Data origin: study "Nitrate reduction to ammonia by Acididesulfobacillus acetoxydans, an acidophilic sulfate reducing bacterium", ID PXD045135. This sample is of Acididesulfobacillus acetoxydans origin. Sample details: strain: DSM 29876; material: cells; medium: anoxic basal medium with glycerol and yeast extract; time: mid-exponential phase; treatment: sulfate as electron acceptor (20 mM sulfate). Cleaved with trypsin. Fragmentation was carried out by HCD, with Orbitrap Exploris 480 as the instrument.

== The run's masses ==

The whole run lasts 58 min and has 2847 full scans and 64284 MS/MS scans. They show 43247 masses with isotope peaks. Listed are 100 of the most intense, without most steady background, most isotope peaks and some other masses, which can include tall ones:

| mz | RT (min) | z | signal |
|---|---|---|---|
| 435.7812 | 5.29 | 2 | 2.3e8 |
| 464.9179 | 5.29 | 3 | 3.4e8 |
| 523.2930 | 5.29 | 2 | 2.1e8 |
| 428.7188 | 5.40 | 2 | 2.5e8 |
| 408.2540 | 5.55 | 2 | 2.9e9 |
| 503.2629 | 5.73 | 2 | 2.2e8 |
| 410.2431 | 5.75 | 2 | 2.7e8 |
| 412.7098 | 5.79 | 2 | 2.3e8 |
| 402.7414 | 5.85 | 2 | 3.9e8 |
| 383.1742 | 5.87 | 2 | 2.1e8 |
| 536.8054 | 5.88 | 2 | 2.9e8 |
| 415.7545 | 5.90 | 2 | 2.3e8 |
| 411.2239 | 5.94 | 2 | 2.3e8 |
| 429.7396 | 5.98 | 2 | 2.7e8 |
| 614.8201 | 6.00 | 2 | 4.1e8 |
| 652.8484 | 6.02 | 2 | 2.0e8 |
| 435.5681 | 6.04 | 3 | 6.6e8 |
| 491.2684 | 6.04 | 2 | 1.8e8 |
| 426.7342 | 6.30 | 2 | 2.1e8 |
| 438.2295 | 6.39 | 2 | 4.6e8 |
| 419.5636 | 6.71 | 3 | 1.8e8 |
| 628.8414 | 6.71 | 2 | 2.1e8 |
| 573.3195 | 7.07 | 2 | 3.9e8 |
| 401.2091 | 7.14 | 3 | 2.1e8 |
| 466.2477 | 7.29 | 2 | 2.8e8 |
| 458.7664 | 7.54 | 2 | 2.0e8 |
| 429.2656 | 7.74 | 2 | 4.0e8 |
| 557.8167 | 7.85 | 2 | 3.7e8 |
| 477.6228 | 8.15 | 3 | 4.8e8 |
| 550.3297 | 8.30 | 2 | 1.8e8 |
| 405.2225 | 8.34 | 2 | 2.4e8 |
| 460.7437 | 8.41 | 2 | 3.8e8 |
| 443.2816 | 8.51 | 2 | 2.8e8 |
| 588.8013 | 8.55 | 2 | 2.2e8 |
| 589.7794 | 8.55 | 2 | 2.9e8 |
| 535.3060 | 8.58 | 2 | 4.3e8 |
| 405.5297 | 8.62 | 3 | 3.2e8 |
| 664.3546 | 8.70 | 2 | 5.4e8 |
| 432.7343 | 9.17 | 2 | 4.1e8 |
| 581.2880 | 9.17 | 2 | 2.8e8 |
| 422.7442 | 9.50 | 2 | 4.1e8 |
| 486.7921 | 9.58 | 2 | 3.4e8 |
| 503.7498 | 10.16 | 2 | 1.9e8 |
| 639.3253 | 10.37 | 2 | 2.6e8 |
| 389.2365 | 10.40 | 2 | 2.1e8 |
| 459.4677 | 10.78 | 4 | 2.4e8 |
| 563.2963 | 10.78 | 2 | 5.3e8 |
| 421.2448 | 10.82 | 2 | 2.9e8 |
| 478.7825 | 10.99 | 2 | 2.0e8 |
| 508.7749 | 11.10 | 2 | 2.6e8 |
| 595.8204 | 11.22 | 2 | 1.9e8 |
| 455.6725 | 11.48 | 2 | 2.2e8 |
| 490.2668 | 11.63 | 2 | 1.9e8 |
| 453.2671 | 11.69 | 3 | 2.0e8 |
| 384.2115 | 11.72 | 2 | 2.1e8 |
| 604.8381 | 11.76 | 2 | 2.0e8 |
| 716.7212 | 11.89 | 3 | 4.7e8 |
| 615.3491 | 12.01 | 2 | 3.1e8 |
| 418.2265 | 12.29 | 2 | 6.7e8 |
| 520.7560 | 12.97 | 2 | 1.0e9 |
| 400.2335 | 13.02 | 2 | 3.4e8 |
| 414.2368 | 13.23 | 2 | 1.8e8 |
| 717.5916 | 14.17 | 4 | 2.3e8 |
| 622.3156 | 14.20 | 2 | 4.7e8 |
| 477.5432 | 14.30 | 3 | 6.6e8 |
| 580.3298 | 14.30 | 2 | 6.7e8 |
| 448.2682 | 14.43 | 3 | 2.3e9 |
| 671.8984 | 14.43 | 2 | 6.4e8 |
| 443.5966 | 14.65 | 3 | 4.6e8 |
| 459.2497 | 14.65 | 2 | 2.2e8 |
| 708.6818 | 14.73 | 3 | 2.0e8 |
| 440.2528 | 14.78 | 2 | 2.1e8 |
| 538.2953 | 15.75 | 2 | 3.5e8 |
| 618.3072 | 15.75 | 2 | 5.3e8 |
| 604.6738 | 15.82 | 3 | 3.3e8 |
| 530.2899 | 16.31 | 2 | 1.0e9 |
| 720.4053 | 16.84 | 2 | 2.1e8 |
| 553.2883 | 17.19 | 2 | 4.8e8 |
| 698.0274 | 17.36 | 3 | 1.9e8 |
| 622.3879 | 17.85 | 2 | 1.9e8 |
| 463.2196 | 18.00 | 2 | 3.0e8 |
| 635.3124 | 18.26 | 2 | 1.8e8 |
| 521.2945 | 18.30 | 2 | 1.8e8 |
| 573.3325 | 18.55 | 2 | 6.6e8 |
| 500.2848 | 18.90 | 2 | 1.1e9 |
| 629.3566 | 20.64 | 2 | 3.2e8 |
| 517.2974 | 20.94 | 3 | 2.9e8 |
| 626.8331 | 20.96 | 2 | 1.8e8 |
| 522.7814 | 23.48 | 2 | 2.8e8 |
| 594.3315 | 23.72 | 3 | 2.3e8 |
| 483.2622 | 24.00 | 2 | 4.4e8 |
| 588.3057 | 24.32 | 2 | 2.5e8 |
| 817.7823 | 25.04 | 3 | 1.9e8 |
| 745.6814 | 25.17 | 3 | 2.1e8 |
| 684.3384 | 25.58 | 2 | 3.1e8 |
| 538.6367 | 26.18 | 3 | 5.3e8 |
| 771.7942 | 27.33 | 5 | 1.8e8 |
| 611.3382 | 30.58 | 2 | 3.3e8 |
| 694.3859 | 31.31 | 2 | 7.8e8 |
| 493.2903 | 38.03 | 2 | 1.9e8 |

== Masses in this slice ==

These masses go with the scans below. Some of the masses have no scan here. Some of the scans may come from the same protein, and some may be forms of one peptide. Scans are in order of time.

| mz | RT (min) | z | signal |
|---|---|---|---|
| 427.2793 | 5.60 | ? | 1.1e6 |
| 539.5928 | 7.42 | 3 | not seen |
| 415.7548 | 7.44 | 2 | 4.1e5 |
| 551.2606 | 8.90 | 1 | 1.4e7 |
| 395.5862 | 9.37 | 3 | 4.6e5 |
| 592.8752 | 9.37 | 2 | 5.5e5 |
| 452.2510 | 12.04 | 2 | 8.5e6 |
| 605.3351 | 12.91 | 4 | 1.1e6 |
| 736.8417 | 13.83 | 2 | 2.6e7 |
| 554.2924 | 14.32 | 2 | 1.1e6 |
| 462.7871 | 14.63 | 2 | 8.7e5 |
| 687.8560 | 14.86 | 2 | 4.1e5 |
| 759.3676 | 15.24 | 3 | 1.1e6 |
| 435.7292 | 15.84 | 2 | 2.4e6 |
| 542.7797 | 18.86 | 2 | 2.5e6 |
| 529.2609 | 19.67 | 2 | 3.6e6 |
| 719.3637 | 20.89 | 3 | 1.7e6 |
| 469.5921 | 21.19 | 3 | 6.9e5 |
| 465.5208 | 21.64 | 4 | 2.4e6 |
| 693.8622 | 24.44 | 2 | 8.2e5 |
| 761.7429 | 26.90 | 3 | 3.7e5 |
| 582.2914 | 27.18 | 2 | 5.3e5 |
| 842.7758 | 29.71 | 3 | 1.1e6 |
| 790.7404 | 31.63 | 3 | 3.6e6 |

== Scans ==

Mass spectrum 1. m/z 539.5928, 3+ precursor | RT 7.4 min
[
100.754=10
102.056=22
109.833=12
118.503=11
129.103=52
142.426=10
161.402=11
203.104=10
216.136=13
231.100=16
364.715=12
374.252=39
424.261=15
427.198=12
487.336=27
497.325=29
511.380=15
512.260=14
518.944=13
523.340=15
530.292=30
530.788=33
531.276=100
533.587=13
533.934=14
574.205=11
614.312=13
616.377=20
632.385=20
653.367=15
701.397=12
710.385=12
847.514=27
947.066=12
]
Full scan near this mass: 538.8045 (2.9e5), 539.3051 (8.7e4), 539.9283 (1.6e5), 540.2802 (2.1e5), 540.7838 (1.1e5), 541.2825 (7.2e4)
Annotation: 102.056: a1+, 129.103: y1-H2O+, 374.252: y3+, 487.336: y4+, 533.587: p-H2O+++, 614.312: y10++, 616.377: y5+
Best hit: ELM[+15.9949]HETDEEIARK (prob. 90%)
Source protein: Triosephosphate isomerase (tpiA, A0A8S0WVL2)

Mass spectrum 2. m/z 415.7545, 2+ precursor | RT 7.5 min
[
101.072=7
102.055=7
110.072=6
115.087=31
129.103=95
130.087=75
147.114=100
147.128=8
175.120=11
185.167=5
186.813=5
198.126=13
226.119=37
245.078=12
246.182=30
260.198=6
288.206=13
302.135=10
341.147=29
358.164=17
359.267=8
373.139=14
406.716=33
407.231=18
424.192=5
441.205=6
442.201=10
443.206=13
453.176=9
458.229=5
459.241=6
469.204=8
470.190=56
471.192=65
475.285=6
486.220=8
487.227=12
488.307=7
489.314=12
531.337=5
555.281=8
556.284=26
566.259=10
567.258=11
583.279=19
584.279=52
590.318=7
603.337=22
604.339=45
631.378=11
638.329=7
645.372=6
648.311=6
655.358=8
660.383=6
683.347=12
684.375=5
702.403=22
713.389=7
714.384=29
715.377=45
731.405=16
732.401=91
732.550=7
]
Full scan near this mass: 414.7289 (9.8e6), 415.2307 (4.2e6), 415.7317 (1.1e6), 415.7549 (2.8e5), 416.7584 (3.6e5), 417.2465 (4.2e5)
Annotation: no ion series assigned
Best hit: none found

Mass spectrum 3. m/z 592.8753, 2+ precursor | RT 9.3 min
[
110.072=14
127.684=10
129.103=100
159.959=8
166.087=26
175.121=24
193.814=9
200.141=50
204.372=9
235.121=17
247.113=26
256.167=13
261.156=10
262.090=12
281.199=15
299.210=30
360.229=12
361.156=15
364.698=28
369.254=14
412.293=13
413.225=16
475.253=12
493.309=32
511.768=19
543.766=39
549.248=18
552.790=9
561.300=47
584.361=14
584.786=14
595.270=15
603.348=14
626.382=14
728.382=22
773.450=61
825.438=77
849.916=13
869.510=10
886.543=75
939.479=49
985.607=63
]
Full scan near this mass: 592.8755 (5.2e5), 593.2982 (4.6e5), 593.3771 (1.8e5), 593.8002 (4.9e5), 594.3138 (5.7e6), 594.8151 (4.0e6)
Annotation: 129.103: y1-H2O+, 200.141: b2+, 261.156: y2+, 281.199: b3-H2O+, 299.210: b3+, 360.229: y3+, 412.293: b4+, 475.253: y4+, 493.309: y9++, 584.361: p-NH3++, 603.348: y5+, 773.450: y7+, 869.510: y8-NH3+, 886.543: y8+, 985.607: y9+
Best hit: AKVLGIKDVNK (prob. 99%)
Source protein: Fructose-1,6-bisphosphatase (DEACI_0376, A0A8S0W6D3)
Further peaks fit a co-eluting peptide: VM[+15.9949]NPHPFTAR, 2+, precursor 593.30. Ions: 175.121: y1+, 247.113: b2+, 361.156: b3+, 595.270: b5+, 728.382: y6+, 825.438: y7+, 939.479: y8+

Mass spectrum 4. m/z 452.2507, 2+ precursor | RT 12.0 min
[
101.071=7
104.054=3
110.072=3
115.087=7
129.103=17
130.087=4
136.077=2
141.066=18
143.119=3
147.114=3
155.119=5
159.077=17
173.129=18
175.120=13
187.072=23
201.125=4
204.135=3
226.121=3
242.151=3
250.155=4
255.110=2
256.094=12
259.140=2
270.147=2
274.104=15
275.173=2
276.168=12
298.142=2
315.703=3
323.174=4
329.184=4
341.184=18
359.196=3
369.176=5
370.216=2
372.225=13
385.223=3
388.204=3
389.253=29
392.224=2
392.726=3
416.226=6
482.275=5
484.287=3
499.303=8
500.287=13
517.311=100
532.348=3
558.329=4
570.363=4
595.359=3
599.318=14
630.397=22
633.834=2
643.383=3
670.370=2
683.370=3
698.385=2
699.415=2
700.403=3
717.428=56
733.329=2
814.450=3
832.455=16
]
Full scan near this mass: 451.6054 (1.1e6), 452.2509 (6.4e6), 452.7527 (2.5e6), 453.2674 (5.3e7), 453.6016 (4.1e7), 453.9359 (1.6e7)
Annotation: 101.071: imm. Q, 159.077: a2+, 173.129: internal SI-CO, 175.120: y1+, 187.072: b2+, 201.125: internal SI, 242.151: internal IQ, 250.155: y4-H2O++, 256.094: b3-H2O+, 259.140: y2-NH3+, 274.104: b3+, 276.168: y2+, 315.703: y5++, 329.184: internal SIQ, 369.176: b4-H2O+, 372.225: y3-NH3+, 389.253: y3+, 499.303: y4-H2O+, 500.287: y4-NH3+, 517.311: y4+, 630.397: y5+, 699.415: y6-H2O+, 700.403: y6-NH3+, 717.428: y6+, 814.450: y7-H2O+, 832.455: y7+
Best hit: ADSIQITR (prob. 99%)
Source protein: DUF1540 domain-containing protein (DEACI_2600, A0A8S0W8M6)

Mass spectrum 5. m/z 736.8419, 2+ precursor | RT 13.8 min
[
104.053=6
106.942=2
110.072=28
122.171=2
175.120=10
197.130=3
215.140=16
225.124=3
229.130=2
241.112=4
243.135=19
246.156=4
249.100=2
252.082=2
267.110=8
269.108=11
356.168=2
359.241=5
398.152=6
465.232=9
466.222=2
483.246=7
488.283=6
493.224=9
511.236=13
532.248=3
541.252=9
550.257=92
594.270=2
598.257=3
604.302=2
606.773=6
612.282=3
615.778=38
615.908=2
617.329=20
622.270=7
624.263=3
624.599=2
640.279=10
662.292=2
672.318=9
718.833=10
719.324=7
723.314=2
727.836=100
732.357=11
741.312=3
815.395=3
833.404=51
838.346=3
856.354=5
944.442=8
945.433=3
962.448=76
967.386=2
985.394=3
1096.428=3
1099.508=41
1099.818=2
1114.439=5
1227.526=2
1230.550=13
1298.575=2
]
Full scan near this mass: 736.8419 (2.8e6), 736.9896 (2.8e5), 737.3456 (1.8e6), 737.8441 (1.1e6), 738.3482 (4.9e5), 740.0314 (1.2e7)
Annotation: 104.053: imm. M, 110.072: imm. H, 175.120: y1+, 215.140: a2+, 225.124: b2-H2O+, 229.130: y2-NH3+, 241.112: internal MH-CO, 243.135: b2+, 246.156: y2+, 249.100: internal HE-H2O, 267.110: internal HE, 269.108: internal MH, 356.168: b3-H2O+, 359.241: y3+, 398.152: internal MHE, 488.283: y4+, 493.224: b4-H2O+, 511.236: b4+, 541.252: y9-H2O++, 550.257: y9++, 606.773: y10-H2O++, 612.282: a5+, 615.778: y10++, 617.329: y5+, 622.270: b5-H2O+, 640.279: b5+, 672.318: y11++, 723.314: b6-H2O+, 727.836: p-H2O++, 732.357: y6+, 815.395: y7-H2O+, 833.404: y7+, 838.346: b7-H2O+, 856.354: b7+, 944.442: y8-H2O+, 962.448: y8+, 967.386: b8-H2O+, 985.394: b8+, 1096.428: b9-H2O+, 1099.508: y9+, 1114.439: b9+, 1227.526: b10+, 1230.550: y10+, 1298.575: b11+
Best hit: ELMHETDEEIAR (prob. 99%)
Source protein: Triosephosphate isomerase (tpiA, A0A8S0WVL2)

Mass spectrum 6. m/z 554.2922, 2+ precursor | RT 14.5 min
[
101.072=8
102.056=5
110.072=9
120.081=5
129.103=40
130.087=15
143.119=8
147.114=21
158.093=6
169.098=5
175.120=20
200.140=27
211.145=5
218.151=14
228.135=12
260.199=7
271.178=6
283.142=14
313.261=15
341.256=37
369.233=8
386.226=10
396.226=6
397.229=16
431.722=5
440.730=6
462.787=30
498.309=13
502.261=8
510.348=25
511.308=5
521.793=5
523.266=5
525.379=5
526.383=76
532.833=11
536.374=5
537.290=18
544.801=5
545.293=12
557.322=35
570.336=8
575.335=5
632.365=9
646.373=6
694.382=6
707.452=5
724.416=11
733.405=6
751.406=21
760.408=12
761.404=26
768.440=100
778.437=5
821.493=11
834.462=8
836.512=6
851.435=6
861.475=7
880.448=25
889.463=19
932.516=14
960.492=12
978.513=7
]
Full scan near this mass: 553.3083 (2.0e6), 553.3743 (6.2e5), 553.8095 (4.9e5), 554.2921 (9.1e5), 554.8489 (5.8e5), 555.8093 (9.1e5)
Annotation: 102.056: imm. E, 110.072: imm. H, 158.093: y1-NH3+, 175.120: y1+, 200.140: a2+, 228.135: b2+, 431.722: y7-H2O++, 440.730: y7++, 557.322: y4+, 694.382: y5+, 751.406: y6+, 880.448: y7+
Best hit: NLEGHPVWR (prob. 99%)
Source protein: Glycosyl transferase (DEACI_0993, A0A8S0X3S9)

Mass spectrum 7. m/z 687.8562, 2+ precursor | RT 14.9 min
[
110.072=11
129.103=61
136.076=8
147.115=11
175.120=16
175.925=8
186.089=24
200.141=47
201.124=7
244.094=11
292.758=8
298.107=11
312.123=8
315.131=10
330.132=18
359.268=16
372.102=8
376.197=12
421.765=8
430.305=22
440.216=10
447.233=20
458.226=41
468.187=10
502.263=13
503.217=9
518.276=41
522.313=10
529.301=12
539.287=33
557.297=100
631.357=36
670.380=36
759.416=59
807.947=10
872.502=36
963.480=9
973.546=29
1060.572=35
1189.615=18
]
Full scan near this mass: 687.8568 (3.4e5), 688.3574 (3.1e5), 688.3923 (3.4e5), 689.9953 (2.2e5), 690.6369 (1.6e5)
Annotation: 175.120: y1+, 186.089: b2+, 298.107: b3-NH3+, 315.131: b3+, 376.197: y4+, 447.233: y5+, 503.217: b5+, 518.276: y6+, 631.357: y7+, 759.416: y8+, 872.502: y9+, 973.546: y10+, 1060.572: y11+, 1189.615: y12+
Best hit: ANESTIQLAAGSGR (prob. 99%)
Source protein: Prenylated flavin chaperone LpdD-like domain-containing protein (DEACI_2492, A0A8S0VXE2)

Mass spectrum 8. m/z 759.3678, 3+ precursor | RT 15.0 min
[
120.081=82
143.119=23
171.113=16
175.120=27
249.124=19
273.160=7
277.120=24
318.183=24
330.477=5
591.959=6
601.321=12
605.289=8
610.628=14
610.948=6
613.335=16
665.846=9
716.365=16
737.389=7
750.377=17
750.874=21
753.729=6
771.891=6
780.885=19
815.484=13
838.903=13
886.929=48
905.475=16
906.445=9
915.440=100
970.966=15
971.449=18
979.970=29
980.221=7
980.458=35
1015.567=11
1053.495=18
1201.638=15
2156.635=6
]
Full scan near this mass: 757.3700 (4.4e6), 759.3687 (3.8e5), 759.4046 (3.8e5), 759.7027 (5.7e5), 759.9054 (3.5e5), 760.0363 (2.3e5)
Annotation: 120.081: imm. F, 143.119: a2+, 171.113: b2+, 175.120: y1+, 249.124: internal FE-CO, 277.120: internal FE, 318.183: b3+, 601.321: y11++, 665.846: y12++, 716.365: y13++, 780.885: y14++, 815.484: y7+, 886.929: y16++, 915.440: y17++, 971.449: y18-NH3++, 1015.567: y9+, 1053.495: y19++, 1201.638: y11+
Best hit: GLFEGPDETEGEAEGNKNVKR (prob. 99%)
Source protein: Carbamoyltransferase (DEACI_1593, A0A8S0W3G1)

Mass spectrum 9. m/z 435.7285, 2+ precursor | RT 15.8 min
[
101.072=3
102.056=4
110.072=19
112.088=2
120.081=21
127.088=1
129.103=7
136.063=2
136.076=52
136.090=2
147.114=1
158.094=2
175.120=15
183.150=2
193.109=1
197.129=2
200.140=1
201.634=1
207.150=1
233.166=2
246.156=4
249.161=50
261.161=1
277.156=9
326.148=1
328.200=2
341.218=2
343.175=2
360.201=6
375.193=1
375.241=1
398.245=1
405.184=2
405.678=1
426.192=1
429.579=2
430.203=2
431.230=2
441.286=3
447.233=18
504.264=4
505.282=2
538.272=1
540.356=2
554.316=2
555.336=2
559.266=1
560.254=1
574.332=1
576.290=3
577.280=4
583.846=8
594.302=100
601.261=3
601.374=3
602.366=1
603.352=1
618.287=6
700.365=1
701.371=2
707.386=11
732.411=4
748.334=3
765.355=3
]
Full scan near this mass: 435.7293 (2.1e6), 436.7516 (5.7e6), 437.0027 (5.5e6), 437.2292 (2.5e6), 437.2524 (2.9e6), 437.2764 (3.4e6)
Annotation: 101.072: imm. Q, 112.088: imm. R-NH3, 120.081: imm. F, 136.076: imm. Y, 158.094: y1-NH3+, 175.120: y1+, 233.166: internal IF-CO, 249.161: a2+, 261.161: internal IF, 277.156: b2+, 343.175: y3-NH3+, 360.201: y3+, 430.203: y4-NH3+, 447.233: y4+, 576.290: y5-H2O+, 577.280: y5-NH3+, 594.302: y5+, 707.386: y6+
Best hit: YIFSGQR (prob. 99%)
Source protein: Glycosyl transferase (DEACI_0993, A0A8S0X3S9)
Further peaks fit a co-eluting peptide: AKQIVFNEEAR, 3+, precursor 435.57. Ions: 200.140: b2+, 246.156: y2+, 328.200: b3+, 441.286: b4+, 540.356: b5+, 618.287: y5+, 765.355: y6+

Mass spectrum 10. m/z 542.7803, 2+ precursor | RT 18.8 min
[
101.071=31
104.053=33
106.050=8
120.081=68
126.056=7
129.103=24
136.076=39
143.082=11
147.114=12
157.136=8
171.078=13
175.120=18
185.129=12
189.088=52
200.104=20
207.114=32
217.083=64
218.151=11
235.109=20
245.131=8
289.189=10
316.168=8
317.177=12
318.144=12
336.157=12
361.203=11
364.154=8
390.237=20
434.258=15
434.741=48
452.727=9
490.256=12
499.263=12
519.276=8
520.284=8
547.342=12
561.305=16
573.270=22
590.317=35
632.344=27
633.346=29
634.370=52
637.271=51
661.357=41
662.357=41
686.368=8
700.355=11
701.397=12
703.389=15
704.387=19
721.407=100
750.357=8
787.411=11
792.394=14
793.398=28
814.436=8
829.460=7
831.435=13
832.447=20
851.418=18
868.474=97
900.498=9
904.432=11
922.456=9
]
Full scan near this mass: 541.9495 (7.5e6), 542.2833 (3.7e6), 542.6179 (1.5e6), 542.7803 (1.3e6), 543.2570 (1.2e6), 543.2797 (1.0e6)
Annotation: 104.053: imm. M, 120.081: imm. F, 175.120: y1+, 189.088: a2+, 207.114: internal FS-CO, 217.083: b2+, 235.109: internal FS, 336.157: a3+, 361.203: y6++, 364.154: b3+, 434.258: y3+, 434.741: y7++, 490.256: y8-H2O++, 499.263: y8++, 547.342: y4+, 634.370: y5+, 703.389: y6-H2O+, 721.407: y6+, 868.474: y7+
Best hit: SEFSSLMKR (prob. 99%)
Source protein: Fructose-like permease IIC component 2 (DEACI_0754, A0A8S0WLP1)

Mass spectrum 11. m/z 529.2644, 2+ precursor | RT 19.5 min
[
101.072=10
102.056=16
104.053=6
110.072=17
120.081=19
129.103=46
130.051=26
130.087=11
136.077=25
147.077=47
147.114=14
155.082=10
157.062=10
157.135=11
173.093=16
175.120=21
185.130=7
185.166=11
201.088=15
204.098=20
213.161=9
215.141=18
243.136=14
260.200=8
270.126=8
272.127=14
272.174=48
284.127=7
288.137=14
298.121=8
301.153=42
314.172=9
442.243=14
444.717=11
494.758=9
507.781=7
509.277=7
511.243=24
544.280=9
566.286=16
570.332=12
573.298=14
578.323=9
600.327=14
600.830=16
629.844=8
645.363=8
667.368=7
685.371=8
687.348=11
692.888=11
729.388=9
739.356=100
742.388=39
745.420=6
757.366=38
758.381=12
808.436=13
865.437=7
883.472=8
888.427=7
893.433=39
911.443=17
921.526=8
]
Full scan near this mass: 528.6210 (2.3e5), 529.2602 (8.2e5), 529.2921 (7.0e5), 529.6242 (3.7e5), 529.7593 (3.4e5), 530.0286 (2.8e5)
Annotation: 101.072: imm. Q, 102.056: a1+, 130.051: y1-NH3+, 147.077: y1+, 155.082: internal PG, 204.098: y2+, 284.127: y3-NH3+, 288.137: a2+, 298.121: b2-H2O+, 301.153: y3+, 442.243: internal GRLD, 511.243: b4-H2O+, 685.371: y6+, 739.356: b6-H2O+, 742.388: y7+, 757.366: b6+, 893.433: b8-H2O+, 911.443: b8+
Best hit: EWGRLDPGQ (prob. 90%)
Source protein: Glycosyl transferase (DEACI_0993, A0A8S0X3S9)

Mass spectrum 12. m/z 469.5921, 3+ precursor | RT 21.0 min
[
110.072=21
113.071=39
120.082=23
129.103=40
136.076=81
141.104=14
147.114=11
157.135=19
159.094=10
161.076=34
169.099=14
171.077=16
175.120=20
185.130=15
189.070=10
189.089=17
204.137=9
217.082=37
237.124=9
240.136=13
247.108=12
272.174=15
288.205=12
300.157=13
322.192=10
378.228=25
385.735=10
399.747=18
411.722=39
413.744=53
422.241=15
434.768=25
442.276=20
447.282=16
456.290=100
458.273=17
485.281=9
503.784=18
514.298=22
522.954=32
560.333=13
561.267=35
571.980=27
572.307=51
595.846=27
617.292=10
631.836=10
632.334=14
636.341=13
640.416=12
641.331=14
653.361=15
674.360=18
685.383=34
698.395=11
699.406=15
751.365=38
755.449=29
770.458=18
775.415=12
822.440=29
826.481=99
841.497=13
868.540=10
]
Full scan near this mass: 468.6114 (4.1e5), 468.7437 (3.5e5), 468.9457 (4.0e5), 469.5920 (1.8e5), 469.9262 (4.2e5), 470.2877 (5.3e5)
Annotation: 110.072: imm. H, 136.076: imm. Y, 175.120: y1+, 189.089: a2+, 217.082: b2+, 272.174: y2+, 300.157: internal DAL, 411.722: y6++, 503.784: y8++, 560.333: y9++, 595.846: y10++, 653.361: y11++, 685.383: y5+, 822.440: y6+
Best hit: TDALALHLYHPR (prob. 99%)
Source protein: Glycosyl transferase (DEACI_0993, A0A8S0X3S9)

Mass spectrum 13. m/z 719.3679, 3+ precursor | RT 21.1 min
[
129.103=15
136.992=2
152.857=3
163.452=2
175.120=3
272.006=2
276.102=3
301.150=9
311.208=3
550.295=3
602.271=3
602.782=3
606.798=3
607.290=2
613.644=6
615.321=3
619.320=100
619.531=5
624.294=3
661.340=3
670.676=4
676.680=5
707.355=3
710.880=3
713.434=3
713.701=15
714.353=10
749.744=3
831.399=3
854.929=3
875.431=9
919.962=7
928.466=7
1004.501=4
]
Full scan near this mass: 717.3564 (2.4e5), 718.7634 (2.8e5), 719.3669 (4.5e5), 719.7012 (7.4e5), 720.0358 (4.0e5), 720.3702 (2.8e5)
Annotation: 276.102: b3+, 301.150: y3+, 550.295: b10++, 713.701: p-NH3+++, 875.431: y15-H2O++, 919.962: b16-NH3++, 928.466: y8+, 1004.501: y18-NH3++
Best hit: MGSIVRNQGREWGRLDPGQ (prob. 60%)
Source protein: Glycosyl transferase (DEACI_0993, A0A8S0X3S9), if the peptide is right

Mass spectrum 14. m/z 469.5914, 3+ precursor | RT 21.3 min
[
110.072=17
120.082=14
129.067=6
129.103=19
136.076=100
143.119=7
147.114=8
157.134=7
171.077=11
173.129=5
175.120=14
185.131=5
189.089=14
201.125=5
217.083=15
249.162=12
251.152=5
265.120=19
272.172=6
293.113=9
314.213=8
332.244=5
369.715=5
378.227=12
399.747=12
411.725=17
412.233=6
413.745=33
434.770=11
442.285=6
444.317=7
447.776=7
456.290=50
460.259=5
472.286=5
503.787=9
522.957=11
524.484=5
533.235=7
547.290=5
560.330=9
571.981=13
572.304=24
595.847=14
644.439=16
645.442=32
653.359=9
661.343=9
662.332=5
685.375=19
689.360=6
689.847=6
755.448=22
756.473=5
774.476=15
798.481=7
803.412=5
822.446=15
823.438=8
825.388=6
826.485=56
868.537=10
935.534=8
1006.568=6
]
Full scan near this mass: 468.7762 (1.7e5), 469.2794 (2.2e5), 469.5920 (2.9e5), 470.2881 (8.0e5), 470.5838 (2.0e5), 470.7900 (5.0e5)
The same precursor as scan 12 and at about the same time. Recurring here: scan 12's y2+, y5+, y6+, y6++, y8++, y9++, y10++ and y11++.
Annotation: 110.072: imm. H, 136.076: imm. Y, 175.120: y1+, 189.089: a2+, 217.083: b2+, 272.172: y2+, 411.725: y6++, 503.787: y8++, 560.330: y9++, 572.304: y4+, 595.847: y10++, 653.359: y11++, 685.375: y5+, 822.446: y6+, 935.534: y7+, 1006.568: y8+
Best hit: TDALALHLYHPR (prob. 99%)
Source protein: Glycosyl transferase (DEACI_0993, A0A8S0X3S9)

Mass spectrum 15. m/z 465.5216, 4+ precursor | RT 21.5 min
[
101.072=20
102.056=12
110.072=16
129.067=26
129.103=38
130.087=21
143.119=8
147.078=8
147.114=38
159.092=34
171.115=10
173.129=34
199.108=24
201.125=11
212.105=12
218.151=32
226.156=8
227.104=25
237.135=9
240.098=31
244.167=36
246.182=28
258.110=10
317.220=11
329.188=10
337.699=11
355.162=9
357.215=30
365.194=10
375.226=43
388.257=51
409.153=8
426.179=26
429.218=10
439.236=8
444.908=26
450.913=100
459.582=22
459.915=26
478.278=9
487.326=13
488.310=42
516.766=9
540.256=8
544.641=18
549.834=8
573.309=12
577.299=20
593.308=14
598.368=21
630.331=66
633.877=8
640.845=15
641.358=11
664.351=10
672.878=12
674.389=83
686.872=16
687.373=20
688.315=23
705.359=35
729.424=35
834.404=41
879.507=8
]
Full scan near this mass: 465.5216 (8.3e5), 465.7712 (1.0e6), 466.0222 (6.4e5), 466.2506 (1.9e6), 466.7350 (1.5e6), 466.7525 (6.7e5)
Annotation: 101.072: a2+, 102.056: imm. E, 110.072: imm. H, 129.067: b2+, 129.103: y1-H2O+, 130.087: y1-NH3+, 147.114: y1+, 201.125: y2-NH3+, 218.151: y2+, 244.167: y5++, 317.220: y3+, 365.194: b4+, 388.257: y4+, 478.278: b5+, 487.326: y5+, 549.834: y10++, 573.309: b11++, 593.308: b6+, 598.368: y11++, 630.331: b12++, 633.877: y12++, 664.351: b7+, 686.872: b13++, 687.373: b13++ iso1
Best hit: GAVHLDAPVRENLVAVAK (prob. 99%)
Source protein: Fructose-1,6-bisphosphatase (DEACI_0376, A0A8S0W6D3)

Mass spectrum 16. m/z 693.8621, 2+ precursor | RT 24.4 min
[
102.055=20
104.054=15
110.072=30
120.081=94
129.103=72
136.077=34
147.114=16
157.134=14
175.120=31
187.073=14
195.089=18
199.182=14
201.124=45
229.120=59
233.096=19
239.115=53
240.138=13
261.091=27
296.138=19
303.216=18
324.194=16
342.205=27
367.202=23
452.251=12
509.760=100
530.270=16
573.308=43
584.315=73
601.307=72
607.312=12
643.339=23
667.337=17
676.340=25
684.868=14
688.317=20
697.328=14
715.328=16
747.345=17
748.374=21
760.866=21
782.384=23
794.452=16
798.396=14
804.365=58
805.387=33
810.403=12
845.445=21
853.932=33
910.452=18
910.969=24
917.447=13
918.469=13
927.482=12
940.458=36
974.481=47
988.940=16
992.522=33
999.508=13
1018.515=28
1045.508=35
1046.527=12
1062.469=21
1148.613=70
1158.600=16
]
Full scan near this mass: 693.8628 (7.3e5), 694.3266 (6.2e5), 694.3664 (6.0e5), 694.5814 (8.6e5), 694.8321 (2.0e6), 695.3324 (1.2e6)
Annotation: 110.072: imm. H, 120.081: imm. F, 175.120: y1+, 239.115: b2+, 296.138: b3+, 643.339: y11++, 845.445: y7+, 992.522: y8+, 1148.613: y10+
Best hit: THGVFDLNTLNR (prob. 99%)
Source protein: Glycosyl transferase (DEACI_0993, A0A8S0X3S9)
Further peaks fit a co-eluting peptide: SRATNAFGENYMETHNDVLEKYGK, 4+, precursor 694.33. Ions: 147.114: y1+, 367.202: y3+, 530.270: b5+, 601.307: b6+, 748.374: b7+

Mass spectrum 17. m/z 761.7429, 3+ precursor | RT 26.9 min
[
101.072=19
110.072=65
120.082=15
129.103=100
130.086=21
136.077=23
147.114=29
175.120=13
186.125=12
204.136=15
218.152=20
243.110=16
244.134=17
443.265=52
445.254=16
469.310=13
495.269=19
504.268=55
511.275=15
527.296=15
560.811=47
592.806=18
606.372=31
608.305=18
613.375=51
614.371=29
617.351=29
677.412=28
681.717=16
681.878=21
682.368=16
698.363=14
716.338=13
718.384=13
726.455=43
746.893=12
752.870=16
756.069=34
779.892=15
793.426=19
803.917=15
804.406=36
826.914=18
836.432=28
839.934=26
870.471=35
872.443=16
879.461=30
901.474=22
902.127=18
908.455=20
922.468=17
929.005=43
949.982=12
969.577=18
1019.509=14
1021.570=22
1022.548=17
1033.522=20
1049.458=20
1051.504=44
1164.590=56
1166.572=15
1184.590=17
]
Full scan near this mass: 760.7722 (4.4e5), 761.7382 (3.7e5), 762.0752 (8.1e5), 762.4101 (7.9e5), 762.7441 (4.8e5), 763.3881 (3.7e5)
Annotation: 110.072: imm. H, 129.103: y1-H2O+, 130.086: y1-NH3+, 136.077: imm. Y, 147.114: y1+, 186.125: b2+, 218.152: y2+, 443.265: y5+, 445.254: b9++, 469.310: b5+, 606.372: b6+, 613.375: y7+, 677.412: b7+, 726.455: y8+, 756.069: p-NH3+++, 803.917: y15++, 826.914: b15-H2O++, 969.577: y10+, 1033.522: b20++, 1166.572: b11-NH3+
Best hit: KGGLLHAPDMYMDKIAVGPAAK (prob. 99%)
Source protein: Fructose-1,6-bisphosphatase (DEACI_0376, A0A8S0W6D3)
Further peaks fit a co-eluting peptide: GGQGKVEITHILEEGKGEFAGK, 3+, precursor 762.07. Ions: 204.136: y2+, 243.110: b3+, 527.296: b6+, 608.305: y6+, 793.426: y8+, 870.471: b9+, 922.468: y9+, 1164.590: y11+

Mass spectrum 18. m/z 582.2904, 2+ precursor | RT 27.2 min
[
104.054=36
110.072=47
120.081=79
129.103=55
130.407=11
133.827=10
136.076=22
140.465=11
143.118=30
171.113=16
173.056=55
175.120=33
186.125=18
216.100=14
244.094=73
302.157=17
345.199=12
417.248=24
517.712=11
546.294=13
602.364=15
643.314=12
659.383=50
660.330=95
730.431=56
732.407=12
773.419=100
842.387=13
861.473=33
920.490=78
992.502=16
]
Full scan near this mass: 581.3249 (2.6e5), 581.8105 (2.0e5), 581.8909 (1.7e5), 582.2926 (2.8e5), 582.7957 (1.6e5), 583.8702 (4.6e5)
Annotation: 120.081: imm. F, 173.056: b2+, 175.120: y1+, 216.100: a3+, 244.094: b3+, 417.248: y3+, 546.294: y4+, 643.314: y5-NH3+, 660.330: y5+, 773.419: y6+, 920.490: y7+
Best hit: DGAFLNEIER (prob. 99%)
Source protein: Glycosyl transferase (DEACI_0993, A0A8S0X3S9)
Further peaks fit a co-eluting peptide: GIMMAGGGSLLR, 2+, precursor 581.81. Ions: 171.113: b2+, 302.157: b3+, 602.364: y6+, 659.383: y7+, 992.502: y10+

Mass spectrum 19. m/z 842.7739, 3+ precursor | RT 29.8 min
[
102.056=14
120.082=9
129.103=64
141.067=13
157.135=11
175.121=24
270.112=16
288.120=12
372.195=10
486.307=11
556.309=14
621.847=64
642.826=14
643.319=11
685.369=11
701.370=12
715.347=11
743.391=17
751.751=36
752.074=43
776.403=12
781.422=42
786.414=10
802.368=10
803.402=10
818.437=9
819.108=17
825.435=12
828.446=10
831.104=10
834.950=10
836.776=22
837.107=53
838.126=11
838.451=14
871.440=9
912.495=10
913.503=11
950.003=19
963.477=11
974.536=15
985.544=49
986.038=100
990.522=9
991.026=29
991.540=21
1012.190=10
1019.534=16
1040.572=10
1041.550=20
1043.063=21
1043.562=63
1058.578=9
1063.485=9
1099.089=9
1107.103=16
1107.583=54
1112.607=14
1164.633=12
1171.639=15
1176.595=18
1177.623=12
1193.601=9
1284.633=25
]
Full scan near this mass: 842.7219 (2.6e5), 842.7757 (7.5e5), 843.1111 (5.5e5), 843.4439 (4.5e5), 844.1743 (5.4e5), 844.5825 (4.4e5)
Annotation: 102.056: imm. E, 141.067: b2-H2O+, 175.121: y1+, 556.309: y10-H2O++, 621.847: y11++, 642.826: b12++, 685.369: b7+, 743.391: y13++, 836.776: p-H2O+++, 837.107: p-NH3+++, 871.440: y7-NH3+, 912.495: b9+, 913.503: b9+ iso1, 950.003: y17++, 1019.534: y18-NH3++, 1040.572: y9-H2O+, 1041.550: b10+, 1058.578: y9+, 1176.595: b22++, 1284.633: b12+
Best hit: ASDVVRGQVEQDLAGLGEEELRR (prob. 90%)
Source protein: Triosephosphate isomerase (tpiA, A0A8S0WVL2)

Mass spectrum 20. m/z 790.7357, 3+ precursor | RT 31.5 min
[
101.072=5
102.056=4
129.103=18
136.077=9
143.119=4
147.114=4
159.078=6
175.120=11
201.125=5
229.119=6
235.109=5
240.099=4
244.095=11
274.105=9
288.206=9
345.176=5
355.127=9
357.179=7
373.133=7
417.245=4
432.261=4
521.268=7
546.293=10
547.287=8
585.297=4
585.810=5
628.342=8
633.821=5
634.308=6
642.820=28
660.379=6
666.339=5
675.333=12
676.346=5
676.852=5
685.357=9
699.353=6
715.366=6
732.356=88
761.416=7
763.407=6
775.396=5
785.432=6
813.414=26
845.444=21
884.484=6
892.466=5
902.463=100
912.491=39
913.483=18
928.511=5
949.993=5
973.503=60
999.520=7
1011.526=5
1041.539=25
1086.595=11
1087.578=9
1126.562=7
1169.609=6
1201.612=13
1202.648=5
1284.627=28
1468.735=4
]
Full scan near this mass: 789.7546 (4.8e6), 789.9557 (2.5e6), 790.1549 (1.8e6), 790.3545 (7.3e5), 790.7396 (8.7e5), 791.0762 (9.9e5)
Relative to scan 19, this peptide measures about 156.11 Da lighter. The peaks in common include that scan's b7+, b9+, b10+, b12+, b12++ and y1+. Shifted by that mass: scan 19's y9+ to 902.463 (y8+ here).
Annotation: 101.072: imm. Q, 102.056: imm. E, 159.078: b2+, 175.120: y1+, 201.125: internal VE-CO, 229.119: internal VE, 244.095: internal QD, 274.105: b3+, 288.206: y2+, 357.179: internal QVE, 417.245: y3+, 521.268: b10++, 546.293: y4+, 585.297: b11++, 628.342: b6+, 633.821: b12-H2O++, 634.308: b12-NH3++, 642.820: b12++, 675.333: y5+, 685.357: b7+, 699.353: b13++, 732.356: y6+, 785.432: a8+, 813.414: b8+, 845.444: y7+, 902.463: y8+, 912.491: b9+, 949.993: y17++, 973.503: y9+, 999.520: y18++, 1041.539: b10+, 1086.595: y10+, 1169.609: b11+, 1201.612: y11+, 1284.627: b12+, 1468.735: b14+
Best hit: ASDVVRGQVEQDLAGLGEEELR (prob. 99%)
Source protein: Triosephosphate isomerase (tpiA, A0A8S0WVL2)

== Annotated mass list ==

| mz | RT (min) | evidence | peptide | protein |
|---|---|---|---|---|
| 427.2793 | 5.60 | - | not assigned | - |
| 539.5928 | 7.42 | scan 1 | ELM[+15.9949]HETDEEIARK | tpiA |
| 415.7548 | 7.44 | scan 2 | not assigned | - |
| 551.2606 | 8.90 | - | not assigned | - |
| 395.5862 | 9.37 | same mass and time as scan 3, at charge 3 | AKVLGIKDVNK | Fructose-1,6-bisphosphatase (A0A8S0W6D3) |
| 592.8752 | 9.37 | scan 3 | AKVLGIKDVNK | Fructose-1,6-bisphosphatase (A0A8S0W6D3) |
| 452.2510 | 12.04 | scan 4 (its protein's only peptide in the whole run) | ADSIQITR | DUF1540 domain-containing protein (A0A8S0W8M6) (rests on one peptide) |
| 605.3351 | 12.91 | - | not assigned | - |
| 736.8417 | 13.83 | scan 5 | ELMHETDEEIAR | tpiA |
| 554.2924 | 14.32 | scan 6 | NLEGHPVWR | Glycosyl transferase (A0A8S0X3S9) |
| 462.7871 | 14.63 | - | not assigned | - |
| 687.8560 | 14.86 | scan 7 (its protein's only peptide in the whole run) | ANESTIQLAAGSGR | Prenylated flavin chaperone LpdD-like domain-containing protein (A0A8S0VXE2) (rests on one peptide) |
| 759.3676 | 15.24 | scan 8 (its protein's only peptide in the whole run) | GLFEGPDETEGEAEGNKNVKR | Carbamoyltransferase (A0A8S0W3G1) (rests on one peptide) |
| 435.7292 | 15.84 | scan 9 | YIFSGQR | Glycosyl transferase (A0A8S0X3S9) |
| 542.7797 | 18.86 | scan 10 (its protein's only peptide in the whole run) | SEFSSLMKR | Fructose-like permease IIC component 2 (A0A8S0WLP1) (rests on one peptide) |
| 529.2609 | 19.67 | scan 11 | EWGRLDPGQ | Glycosyl transferase (A0A8S0X3S9) |
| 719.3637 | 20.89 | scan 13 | MGSIVRNQGREWGRLDPGQ (uncertain) | Glycosyl transferase (A0A8S0X3S9), if the peptide is right |
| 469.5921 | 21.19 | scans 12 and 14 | TDALALHLYHPR | Glycosyl transferase (A0A8S0X3S9) |
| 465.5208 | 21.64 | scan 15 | GAVHLDAPVRENLVAVAK | Fructose-1,6-bisphosphatase (A0A8S0W6D3) |
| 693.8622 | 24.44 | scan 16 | THGVFDLNTLNR | Glycosyl transferase (A0A8S0X3S9) |
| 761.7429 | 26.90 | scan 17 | KGGLLHAPDMYMDKIAVGPAAK | Fructose-1,6-bisphosphatase (A0A8S0W6D3) |
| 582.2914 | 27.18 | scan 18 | DGAFLNEIER | Glycosyl transferase (A0A8S0X3S9) |
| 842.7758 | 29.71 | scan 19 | ASDVVRGQVEQDLAGLGEEELRR | tpiA |
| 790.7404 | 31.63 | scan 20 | ASDVVRGQVEQDLAGLGEEELR | tpiA |

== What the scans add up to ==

- Scans 1, 5, 19 and 20: 4 peptides of Triosephosphate isomerase (tpiA, A0A8S0WVL2). These scans cover residues 102-114 and 141-163 of its 251 residues.
- Scans 3, 15 and 17: 3 peptides of Fructose-1,6-bisphosphatase (DEACI_0376, A0A8S0W6D3). These scans cover residues 109-148 and 243-253 of its 324 residues.
- Scans 6, 9, 11, 12, 14, 16 and 18: 6 peptides of Glycosyl transferase (DEACI_0993, A0A8S0X3S9). These scans cover residues 62-77, 133-154, 207-218 and 252-260 of its 260 residues. Scan 13 may belong here too.